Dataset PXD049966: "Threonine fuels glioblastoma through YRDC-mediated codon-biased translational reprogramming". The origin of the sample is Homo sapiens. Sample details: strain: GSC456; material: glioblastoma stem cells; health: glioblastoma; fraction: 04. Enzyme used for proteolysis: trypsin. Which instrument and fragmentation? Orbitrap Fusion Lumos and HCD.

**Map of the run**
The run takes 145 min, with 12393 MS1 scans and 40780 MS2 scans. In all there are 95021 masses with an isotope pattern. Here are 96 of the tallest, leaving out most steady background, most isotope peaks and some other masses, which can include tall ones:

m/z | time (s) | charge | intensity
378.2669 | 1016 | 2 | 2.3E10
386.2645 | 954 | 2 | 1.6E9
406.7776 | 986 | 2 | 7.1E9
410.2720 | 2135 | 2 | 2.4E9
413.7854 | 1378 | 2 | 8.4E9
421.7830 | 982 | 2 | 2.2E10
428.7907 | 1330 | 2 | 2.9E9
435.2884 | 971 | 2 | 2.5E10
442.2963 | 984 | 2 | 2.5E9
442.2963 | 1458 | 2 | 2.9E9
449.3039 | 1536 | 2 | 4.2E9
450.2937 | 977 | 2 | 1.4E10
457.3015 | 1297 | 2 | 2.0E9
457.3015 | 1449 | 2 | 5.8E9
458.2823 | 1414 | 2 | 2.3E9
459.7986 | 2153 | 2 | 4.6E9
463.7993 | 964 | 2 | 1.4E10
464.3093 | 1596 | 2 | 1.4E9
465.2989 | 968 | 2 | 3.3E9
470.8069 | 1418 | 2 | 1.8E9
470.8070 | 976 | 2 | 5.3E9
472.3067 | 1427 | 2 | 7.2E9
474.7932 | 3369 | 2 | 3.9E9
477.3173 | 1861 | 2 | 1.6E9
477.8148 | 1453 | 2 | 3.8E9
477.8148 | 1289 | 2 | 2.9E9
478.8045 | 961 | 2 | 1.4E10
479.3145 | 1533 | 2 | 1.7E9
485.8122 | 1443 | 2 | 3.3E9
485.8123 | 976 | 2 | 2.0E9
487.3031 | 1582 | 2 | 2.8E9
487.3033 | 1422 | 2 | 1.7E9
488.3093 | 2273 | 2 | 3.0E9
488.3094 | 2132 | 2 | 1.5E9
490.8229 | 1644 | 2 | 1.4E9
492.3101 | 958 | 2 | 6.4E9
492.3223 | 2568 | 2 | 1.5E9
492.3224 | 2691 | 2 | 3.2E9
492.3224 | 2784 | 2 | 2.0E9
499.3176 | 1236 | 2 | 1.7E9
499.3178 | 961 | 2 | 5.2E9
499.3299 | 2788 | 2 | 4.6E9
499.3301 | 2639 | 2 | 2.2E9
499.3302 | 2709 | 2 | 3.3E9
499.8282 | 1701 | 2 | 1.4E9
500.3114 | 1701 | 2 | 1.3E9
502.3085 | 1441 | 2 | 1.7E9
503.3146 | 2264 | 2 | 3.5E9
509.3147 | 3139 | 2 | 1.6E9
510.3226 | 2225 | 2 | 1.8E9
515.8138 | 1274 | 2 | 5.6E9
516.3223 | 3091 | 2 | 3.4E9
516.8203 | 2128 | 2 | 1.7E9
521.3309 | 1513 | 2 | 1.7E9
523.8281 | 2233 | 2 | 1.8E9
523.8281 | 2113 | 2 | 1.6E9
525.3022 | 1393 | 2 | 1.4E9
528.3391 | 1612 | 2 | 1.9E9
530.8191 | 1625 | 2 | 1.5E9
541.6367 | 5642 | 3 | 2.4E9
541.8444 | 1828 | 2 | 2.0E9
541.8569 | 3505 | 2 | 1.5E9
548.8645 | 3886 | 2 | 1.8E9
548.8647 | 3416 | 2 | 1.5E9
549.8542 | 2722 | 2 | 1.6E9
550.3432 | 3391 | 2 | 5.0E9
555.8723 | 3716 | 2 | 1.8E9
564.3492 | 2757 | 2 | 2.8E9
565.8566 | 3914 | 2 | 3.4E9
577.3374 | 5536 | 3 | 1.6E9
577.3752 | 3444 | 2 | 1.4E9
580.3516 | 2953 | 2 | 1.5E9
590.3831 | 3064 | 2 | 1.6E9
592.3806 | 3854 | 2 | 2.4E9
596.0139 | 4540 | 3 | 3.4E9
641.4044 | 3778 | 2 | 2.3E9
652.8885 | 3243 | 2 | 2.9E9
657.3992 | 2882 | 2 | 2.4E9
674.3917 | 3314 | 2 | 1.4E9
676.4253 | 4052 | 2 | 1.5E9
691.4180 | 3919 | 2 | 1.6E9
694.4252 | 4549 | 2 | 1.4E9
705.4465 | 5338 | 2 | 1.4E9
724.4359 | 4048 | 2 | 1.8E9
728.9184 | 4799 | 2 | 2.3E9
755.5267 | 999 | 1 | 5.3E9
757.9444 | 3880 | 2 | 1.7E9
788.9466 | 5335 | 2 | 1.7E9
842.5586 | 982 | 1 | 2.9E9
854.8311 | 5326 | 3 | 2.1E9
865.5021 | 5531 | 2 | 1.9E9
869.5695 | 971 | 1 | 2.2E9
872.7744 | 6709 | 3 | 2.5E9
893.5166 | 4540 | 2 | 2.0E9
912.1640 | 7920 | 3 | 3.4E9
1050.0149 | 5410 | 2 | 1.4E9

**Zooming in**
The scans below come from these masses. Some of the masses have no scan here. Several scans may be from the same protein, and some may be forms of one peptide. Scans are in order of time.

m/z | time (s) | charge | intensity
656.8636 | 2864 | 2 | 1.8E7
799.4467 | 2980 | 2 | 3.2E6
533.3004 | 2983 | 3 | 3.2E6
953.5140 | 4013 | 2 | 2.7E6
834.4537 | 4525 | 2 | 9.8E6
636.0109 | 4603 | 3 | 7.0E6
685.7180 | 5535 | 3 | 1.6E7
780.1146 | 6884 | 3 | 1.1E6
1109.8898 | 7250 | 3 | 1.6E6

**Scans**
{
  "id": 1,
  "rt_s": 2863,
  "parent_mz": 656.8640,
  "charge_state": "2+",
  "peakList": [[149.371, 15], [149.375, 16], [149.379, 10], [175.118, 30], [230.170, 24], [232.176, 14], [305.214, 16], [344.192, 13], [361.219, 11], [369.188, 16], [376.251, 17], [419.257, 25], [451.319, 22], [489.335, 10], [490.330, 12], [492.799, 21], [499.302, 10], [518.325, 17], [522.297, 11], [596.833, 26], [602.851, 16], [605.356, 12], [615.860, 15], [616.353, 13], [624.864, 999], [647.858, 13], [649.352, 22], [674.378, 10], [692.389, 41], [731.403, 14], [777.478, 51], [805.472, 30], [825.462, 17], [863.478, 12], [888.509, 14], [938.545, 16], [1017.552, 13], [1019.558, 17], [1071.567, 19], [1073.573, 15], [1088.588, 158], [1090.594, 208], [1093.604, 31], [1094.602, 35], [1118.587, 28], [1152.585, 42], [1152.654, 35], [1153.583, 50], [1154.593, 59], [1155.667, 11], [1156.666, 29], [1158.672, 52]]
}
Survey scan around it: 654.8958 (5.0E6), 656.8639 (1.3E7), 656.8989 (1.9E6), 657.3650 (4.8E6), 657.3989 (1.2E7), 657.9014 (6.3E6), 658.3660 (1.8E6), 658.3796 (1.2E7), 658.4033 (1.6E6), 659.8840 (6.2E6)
Assignment: [TMTpro]-NVSSIM[Oxidation]SVR
Certainty: 90%
Assignments: y(1)+ (175.118), intact tag (305.214), y(3)-NH3+ (344.192), y(3)+ (361.219), b(1)+ (419.257), a(2)+ (490.330), b(2)+ (518.325), b(3)+ (605.356), precursor-CH4SO++ (624.864), precursor-H2O++ (647.858), b(4)-H2O+ (674.378), b(4)+ (692.389), y(7)-CH4SO+ (731.403), a(5)+ (777.478), b(5)+ (805.472), b(6)-CH4SO+ (888.509)

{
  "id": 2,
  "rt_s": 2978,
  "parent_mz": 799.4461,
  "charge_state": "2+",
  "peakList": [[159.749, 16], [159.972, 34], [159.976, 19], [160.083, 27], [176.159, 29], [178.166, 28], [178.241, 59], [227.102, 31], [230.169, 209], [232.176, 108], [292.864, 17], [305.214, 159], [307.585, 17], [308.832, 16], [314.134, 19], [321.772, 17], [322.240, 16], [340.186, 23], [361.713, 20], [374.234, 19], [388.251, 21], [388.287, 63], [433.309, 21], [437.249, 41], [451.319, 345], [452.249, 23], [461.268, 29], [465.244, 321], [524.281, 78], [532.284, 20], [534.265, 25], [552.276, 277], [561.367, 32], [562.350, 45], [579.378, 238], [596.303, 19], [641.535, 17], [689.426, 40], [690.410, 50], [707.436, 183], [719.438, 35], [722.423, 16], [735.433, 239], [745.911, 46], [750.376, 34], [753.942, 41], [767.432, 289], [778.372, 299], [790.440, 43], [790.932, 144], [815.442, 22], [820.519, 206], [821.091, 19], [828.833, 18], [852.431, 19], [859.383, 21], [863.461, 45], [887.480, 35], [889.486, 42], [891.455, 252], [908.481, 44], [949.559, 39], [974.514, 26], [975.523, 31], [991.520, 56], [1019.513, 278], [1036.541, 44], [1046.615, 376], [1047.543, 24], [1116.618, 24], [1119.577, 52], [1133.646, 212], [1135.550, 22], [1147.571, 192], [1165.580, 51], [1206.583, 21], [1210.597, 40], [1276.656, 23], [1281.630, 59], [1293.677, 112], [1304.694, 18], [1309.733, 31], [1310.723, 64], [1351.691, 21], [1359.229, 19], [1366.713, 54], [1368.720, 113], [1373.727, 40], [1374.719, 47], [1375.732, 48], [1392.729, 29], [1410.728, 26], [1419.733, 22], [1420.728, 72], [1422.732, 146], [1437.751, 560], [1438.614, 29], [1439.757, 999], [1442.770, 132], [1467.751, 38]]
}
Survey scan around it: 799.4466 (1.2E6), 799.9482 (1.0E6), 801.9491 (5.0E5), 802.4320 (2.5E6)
Assignment: [TMTpro]-C[Carbamidomethyl]SPELQQK[TMTpro]
Certainty: 99%
Assignments: int(PE) (227.102), intact tag (305.214), int(SPE) (314.134), int(PEL) (340.186), y(1)-H2O+ (433.309), a(1)+ (437.249), y(1)+ (451.319), b(1)+ (465.244), a(2)+ (524.281), b(2)-H2O+ (534.265), b(2)+ (552.276), y(2)-H2O+ (561.367), y(2)-NH3+ (562.350), y(2)+ (579.378), int(PELQQ) (596.303), y(3)-H2O+ (689.426), y(3)-NH3+ (690.410), y(3)+ (707.436), a(4)+ (750.376), b(4)+ (778.372), precursor-H2O++ (790.440), precursor-NH3++ (790.932), y(4)+ (820.519), a(5)+ (863.461), b(5)+ (891.455), y(5)+ (949.559), a(6)+ (991.520), b(6)+ (1019.513), y(6)+ (1046.615), y(7)-NH3+ (1116.618), a(7)+ (1119.577), y(7)+ (1133.646), b(7)+ (1147.571)

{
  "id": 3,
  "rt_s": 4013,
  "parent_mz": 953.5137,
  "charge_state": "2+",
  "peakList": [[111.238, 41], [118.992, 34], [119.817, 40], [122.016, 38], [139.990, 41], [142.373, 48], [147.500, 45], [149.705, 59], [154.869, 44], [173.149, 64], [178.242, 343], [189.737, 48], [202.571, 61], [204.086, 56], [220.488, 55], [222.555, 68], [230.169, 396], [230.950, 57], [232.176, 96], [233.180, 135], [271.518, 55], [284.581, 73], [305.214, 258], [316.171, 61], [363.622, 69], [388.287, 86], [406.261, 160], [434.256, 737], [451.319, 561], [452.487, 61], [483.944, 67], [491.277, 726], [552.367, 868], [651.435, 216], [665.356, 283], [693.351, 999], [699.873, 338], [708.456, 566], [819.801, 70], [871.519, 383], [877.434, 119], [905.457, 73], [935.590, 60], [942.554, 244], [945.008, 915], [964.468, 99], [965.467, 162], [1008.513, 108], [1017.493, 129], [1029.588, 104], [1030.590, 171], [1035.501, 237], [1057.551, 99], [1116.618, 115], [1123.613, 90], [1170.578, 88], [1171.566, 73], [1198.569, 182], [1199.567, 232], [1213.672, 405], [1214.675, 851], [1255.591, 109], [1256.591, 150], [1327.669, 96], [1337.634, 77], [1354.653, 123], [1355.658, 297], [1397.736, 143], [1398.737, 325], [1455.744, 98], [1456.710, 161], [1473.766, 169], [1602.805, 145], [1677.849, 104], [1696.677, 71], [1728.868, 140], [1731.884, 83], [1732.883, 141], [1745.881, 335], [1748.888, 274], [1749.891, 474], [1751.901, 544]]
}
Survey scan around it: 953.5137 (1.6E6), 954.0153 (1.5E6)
Assignment: [TMTpro]-EGW[Oxidation]PSSAYGVTK[TMTpro]
Certainty: 90%
Assignments: intact tag (305.214), a(1)+ (406.261), b(1)+ (434.256), y(1)+ (451.319), b(2)+ (491.277), y(2)+ (552.367), y(3)+ (651.435), a(3)+ (665.356), b(3)+ (693.351), y(4)+ (708.456), y(5)+ (871.519), b(5)+ (877.434), y(6)+ (942.554), b(6)+ (964.468), b(7)-H2O+ (1017.493), y(7)+ (1029.588), b(7)+ (1035.501), y(8)+ (1116.618), a(8)+ (1170.578), b(8)+ (1198.569), b(8)+ isotope (1199.567), y(9)+ (1213.672), b(9)+ (1255.591), b(9)+ isotope (1256.591), b(10)+ (1354.653), y(10)-H2O+ (1397.736), y(11)-NH3+ (1455.744)

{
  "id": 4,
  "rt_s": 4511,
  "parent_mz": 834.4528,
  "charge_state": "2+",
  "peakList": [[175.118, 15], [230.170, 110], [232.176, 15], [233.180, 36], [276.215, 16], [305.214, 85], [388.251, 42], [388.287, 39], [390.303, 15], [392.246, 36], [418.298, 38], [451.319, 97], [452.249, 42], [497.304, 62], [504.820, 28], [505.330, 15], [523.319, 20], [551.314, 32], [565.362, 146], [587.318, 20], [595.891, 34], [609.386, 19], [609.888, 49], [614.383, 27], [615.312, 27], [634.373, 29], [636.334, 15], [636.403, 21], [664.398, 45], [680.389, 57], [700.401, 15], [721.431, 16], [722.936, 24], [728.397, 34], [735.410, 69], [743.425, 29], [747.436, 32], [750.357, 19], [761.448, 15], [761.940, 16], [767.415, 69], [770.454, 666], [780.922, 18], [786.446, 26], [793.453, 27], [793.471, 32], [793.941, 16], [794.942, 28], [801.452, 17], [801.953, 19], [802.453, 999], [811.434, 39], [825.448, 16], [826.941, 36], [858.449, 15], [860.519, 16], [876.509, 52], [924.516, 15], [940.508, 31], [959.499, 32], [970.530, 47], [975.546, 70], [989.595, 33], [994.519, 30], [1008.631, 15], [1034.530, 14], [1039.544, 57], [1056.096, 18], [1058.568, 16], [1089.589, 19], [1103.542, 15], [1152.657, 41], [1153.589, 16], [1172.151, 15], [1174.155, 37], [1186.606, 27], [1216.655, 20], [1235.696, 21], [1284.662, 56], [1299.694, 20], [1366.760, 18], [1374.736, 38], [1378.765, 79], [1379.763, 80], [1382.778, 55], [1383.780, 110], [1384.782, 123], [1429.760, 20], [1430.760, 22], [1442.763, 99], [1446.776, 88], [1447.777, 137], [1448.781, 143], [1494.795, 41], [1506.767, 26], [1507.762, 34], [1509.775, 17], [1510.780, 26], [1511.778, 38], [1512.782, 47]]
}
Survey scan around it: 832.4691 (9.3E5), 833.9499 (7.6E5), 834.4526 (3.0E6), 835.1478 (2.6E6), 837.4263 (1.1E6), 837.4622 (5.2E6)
Assignment: [TMTpro]-M[Oxidation]YLM[Oxidation]LDNK[TMTpro]
Certainty: 90%
Assignments: intact tag (305.214), y(1)+ (451.319), b(1)+ (452.249), b(2)-CH4SO+ (551.314), y(2)+ (565.362), a(2)+ (587.318), b(2)+ (615.312), b(3)-CH4SO+ (664.398), y(3)+ (680.389), a(3)+ (700.401), b(3)+ (728.397), y(4)+ (793.471), precursor-CH4SO++ (802.453), b(4)-CH4SO+ (811.434), precursor-H2O++ (825.448), y(5)-CH4SO+ (876.509), b(5)-CH4SO+ (924.516), y(5)+ (940.508), y(6)-CH4SO+ (989.595), b(6)-CH4SO+ (1039.544), b(6)+ (1103.542), y(7)-CH4SO+ (1152.657), b(7)-CH4SO+ (1153.589), y(7)+ (1216.655)

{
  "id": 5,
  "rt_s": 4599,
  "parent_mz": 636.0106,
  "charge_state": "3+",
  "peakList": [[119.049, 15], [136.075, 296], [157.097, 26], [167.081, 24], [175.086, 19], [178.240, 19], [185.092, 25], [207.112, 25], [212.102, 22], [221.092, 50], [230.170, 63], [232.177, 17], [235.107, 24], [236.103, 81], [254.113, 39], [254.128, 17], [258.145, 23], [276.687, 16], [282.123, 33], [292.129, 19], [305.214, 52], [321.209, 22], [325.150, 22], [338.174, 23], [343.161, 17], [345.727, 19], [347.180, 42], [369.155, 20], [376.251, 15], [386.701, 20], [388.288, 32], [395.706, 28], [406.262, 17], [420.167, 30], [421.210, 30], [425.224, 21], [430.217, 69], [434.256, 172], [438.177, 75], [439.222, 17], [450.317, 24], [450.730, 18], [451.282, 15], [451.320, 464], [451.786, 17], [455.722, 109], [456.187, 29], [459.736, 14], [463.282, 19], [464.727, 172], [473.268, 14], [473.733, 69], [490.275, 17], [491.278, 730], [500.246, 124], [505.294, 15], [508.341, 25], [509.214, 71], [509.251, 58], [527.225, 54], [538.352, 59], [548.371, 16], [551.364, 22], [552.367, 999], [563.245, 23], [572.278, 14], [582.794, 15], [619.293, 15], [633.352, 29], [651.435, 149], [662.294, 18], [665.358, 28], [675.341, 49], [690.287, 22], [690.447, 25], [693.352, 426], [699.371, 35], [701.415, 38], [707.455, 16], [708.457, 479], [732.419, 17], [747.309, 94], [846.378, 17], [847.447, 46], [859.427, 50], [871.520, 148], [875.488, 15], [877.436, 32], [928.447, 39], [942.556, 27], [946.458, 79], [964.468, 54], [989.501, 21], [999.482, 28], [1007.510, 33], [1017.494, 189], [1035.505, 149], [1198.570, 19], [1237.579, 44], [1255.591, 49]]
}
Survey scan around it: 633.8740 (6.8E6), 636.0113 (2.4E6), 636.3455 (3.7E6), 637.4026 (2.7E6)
The same neutral mass as scan 3, in a different charge state, but 10 min later. The peaks in common include that scan's b(8)+, b(9)+, y(1)+, y(2)+, y(3)+, y(4)+, y(5)+ and y(6)+.
Assignment: [TMTpro]-EGW[Oxidation]PSSAYGVTK[TMTpro]
Certainty: 90%
Assignments: Imm-Y (136.075), int(GV) (157.097), int(PS-H2O) (167.081), int(PS) (185.092), int(AY-CO) (207.112), int(YG) (221.092), int(AY) (235.107), int(GVT) (258.145), y(2)++ (276.687), int(AYG) (292.129), intact tag (305.214), int(PSSA) (343.161), y(4)-H2O++ (345.727), a(1)+ (406.262), int(YGVT) (421.210), b(1)+ (434.256), y(1)+ (451.320), a(2)+ (463.282), b(2)-H2O+ (473.268), b(2)+ (491.278), y(2)+ (552.367), int(PSSAYG) (563.245), y(3)+ (651.435), a(3)+ (665.358), b(3)-H2O+ (675.341), y(4)-H2O+ (690.447), b(3)+ (693.352), y(10)-H2O++ (699.371), y(4)+ (708.457), b(5)-H2O+ (859.427), y(5)+ (871.520), b(5)+ (877.436), y(6)+ (942.556), b(6)-H2O+ (946.458), b(6)+ (964.468), a(7)+ (1007.510), b(7)-H2O+ (1017.494), b(7)+ (1035.505), b(8)+ (1198.570), b(9)-H2O+ (1237.579), b(9)+ (1255.591)

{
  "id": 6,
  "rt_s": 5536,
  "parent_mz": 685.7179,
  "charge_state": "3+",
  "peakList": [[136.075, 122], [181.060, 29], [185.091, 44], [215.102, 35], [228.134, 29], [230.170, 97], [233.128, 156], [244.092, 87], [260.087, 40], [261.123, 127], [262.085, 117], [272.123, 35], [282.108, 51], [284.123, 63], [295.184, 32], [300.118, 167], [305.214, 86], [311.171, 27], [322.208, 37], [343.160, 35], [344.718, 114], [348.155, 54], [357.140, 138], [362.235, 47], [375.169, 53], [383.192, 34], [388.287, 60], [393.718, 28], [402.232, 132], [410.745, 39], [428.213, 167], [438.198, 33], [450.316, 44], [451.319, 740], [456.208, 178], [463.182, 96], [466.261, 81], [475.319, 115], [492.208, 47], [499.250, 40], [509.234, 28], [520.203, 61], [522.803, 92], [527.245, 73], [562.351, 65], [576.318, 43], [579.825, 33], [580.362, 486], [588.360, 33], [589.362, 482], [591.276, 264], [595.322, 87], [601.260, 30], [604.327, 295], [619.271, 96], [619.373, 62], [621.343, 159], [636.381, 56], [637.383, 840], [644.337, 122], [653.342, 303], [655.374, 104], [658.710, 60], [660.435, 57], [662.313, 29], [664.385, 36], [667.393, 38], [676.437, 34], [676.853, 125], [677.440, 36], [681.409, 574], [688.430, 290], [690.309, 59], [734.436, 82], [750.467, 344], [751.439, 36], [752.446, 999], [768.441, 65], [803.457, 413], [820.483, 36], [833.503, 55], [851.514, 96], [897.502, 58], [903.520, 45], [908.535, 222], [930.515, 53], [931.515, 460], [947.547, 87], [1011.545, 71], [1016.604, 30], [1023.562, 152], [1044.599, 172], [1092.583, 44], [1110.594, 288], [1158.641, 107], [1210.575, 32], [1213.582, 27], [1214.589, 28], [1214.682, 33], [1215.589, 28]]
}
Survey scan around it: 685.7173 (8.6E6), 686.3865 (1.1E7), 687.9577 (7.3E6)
Assignment: [TMTpro]-GLNVDQLNM[Oxidation]LGEK[TMTpro]
Certainty: 99%
Assignments: intact tag (305.214), int(VDQ) (343.160), b(1)+ (362.235), int(LNM[Oxidation]) (375.169), y(1)+ (451.319), b(2)+ (475.319), y(2)-H2O+ (562.351), y(2)+ (580.362), b(3)+ (589.362), y(3)-H2O+ (619.373), y(3)+ (637.383), a(4)+ (660.435), precursor-CH4SO+++ (664.385), b(4)+ (688.430), y(4)+ (750.467), b(5)+ (803.457), y(5)-CH4SO+ (833.503), y(5)+ (897.502), a(6)+ (903.520), b(6)+ (931.515), y(6)-CH4SO+ (947.547), y(6)+ (1011.545), a(7)+ (1016.604), b(7)+ (1044.599), b(8)+ (1158.641)

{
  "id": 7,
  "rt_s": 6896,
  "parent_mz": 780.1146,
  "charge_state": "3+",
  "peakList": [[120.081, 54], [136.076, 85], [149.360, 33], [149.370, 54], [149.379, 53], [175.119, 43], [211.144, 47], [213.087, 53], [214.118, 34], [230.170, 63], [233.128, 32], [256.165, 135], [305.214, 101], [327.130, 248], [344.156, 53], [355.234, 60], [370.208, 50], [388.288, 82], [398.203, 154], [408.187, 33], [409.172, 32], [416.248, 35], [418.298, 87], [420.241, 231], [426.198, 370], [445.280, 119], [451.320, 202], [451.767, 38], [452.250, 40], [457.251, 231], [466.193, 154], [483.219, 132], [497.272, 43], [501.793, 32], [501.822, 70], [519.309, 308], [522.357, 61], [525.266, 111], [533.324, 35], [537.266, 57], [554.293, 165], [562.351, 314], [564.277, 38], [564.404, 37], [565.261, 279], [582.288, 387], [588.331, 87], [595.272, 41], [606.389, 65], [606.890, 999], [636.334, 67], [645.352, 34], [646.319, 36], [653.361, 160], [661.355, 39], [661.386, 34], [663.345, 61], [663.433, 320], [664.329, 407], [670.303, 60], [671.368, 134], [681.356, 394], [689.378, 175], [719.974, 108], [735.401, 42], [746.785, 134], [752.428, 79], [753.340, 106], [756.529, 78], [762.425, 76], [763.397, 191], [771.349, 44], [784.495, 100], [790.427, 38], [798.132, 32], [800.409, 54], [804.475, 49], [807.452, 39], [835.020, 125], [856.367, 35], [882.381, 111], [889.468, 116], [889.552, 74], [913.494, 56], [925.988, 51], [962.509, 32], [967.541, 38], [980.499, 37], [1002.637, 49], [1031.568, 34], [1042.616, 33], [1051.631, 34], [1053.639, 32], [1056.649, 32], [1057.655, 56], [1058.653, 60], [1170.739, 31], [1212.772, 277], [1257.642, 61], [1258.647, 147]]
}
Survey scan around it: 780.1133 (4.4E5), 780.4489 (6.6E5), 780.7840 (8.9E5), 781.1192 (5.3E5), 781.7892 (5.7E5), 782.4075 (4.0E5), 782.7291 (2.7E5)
Assignment: [TMTpro]-DVC[Trioxidation]TELLPLIK[TMTpro]PQGR
Certainty: 90%
Assignments: y(1)+ (175.119), intact tag (305.214), b(1)+ (420.241), y(5)++ (445.280), y(4)+ (457.251), y(6)++ (501.822), b(2)+ (519.309), y(8)++ (606.890), y(9)++ (663.433), b(3)+ (670.303), y(10)++ (719.974), b(4)-H2O+ (753.340), int(PLIK[TMTpro]) (756.529), b(4)+ (771.349), y(11)++ (784.495), y(12)++ (835.020), b(5)-H2O+ (882.381), y(5)+ (889.552), y(6)+ (1002.637), y(8)+ (1212.772)

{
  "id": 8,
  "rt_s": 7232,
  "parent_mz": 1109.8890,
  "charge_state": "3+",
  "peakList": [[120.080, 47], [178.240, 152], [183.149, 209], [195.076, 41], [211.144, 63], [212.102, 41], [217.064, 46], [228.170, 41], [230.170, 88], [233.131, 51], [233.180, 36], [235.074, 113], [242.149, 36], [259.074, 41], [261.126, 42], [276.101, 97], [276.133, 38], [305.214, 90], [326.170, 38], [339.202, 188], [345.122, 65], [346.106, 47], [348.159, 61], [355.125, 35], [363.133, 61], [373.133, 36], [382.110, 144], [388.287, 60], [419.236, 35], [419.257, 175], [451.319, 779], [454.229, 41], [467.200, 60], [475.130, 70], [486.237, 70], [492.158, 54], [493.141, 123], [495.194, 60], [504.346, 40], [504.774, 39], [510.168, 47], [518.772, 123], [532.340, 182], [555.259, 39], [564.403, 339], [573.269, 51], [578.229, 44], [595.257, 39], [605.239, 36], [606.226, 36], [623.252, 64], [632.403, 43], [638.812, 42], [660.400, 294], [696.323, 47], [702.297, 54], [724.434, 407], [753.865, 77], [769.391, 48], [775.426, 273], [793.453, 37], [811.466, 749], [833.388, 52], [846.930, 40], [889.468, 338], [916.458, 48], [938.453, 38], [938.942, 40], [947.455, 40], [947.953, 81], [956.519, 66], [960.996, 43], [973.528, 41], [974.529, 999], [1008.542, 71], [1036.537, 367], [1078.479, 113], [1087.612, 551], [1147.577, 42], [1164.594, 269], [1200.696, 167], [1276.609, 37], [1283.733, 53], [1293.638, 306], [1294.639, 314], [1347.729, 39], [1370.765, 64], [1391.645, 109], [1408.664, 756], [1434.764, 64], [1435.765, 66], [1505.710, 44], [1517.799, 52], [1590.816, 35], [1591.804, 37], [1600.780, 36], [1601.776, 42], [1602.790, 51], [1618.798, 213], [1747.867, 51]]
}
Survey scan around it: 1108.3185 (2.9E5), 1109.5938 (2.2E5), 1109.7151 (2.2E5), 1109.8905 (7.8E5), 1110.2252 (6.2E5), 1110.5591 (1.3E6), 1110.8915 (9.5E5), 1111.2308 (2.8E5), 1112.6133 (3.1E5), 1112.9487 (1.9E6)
Assignment: [TMTpro]-NLQDNFQEDPIQM[Oxidation]SM[Oxidation]IIYSC[Carbamidomethyl]LK[TMTpro]
Certainty: 99%
Assignments: Imm-F (120.080), int(PI-CO) (183.149), int(PI) (211.144), int(M[Oxidation]S-H2O) (217.064), int(M[Oxidation]I-CO) (233.131), int(M[Oxidation]S) (235.074), int(LQ) (242.149), int(M[Oxidation]I) (261.126), int(QM[Oxidation]) (276.101), int(FQ) (276.133), intact tag (305.214), int(DPI) (326.170), int(PIQ) (339.202), int(QM[Oxidation]S-H2O) (345.122), int(SM[Oxidation]I) (348.159), int(QED-H2O) (355.125), int(QM[Oxidation]S) (363.133), int(QED) (373.133), int(M[Oxidation]SM[Oxidation]) (382.110), b(1)+ (419.257), y(1)+ (451.319), int(DPIQ) (454.229), int(PIQM[Oxidation]) (486.237), int(M[Oxidation]SM[Oxidation]I) (495.194), a(2)+ (504.346), int(QM[Oxidation]SM[Oxidation]) (510.168), b(2)+ (532.340), y(2)+ (564.403), int(PIQM[Oxidation]S) (573.269), a(3)+ (632.403), b(3)+ (660.400), y(3)+ (724.434), b(4)+ (775.426), y(4)-H2O+ (793.453), y(4)+ (811.466), b(5)+ (889.468), y(5)-H2O+ (956.519), y(5)+ (974.529), a(6)+ (1008.542), b(6)+ (1036.537), y(6)+ (1087.612), b(7)-NH3+ (1147.577), b(7)+ (1164.594), y(7)+ (1200.696), b(8)-NH3+ (1276.609), y(8)-CH4SO+ (1283.733), b(8)+ (1293.638), b(8)+ isotope (1294.639), y(8)+ (1347.729), y(9)-CH4SO+ (1370.765), b(9)-NH3+ (1391.645), b(9)+ (1408.664), y(9)+ (1434.764), y(9)+ isotope (1435.765), b(10)+ (1505.710), y(10)-CH4SO+ (1517.799), b(11)-H2O+ (1600.780), b(11)-NH3+ (1601.776), b(11)-NH3+ isotope (1602.790), b(11)+ (1618.798)

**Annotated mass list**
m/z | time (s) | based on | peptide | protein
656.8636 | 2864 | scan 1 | [TMTpro]-NVSSIM[Oxidation]SVR | CBR1
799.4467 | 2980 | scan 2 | [TMTpro]-C[Carbamidomethyl]SPELQQK[TMTpro] | CBR1
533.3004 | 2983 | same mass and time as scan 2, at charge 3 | [TMTpro]-C[Carbamidomethyl]SPELQQK[TMTpro] | CBR1
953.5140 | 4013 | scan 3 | [TMTpro]-EGW[Oxidation]PSSAYGVTK[TMTpro] | CBR1
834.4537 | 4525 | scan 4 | [TMTpro]-M[Oxidation]YLM[Oxidation]LDNK[TMTpro] | STAT1
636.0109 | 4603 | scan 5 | [TMTpro]-EGW[Oxidation]PSSAYGVTK[TMTpro] | CBR1
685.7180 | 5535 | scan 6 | [TMTpro]-GLNVDQLNM[Oxidation]LGEK[TMTpro] | STAT1
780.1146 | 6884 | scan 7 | [TMTpro]-DVC[Trioxidation]TELLPLIK[TMTpro]PQGR | CBR1
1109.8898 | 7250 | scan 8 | [TMTpro]-NLQDNFQEDPIQM[Oxidation]SM[Oxidation]IIYSC[Carbamidomethyl]LK[TMTpro] | STAT1

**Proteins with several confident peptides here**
- Scans 1, 2, 3, 5 and 7: 4 peptides of Carbonyl reductase [NADPH] 1 (CBR1, P16152). These scans cover residues 120-134, 137-145, 150-157 and 187-198 of its 277 residues.
- Scans 4, 6 and 8: 3 peptides of Signal transducer and activator of transcription 1-alpha/beta (STAT1, P42224). These scans cover residues 89-110, 202-209 and 513-525 of its 750 residues.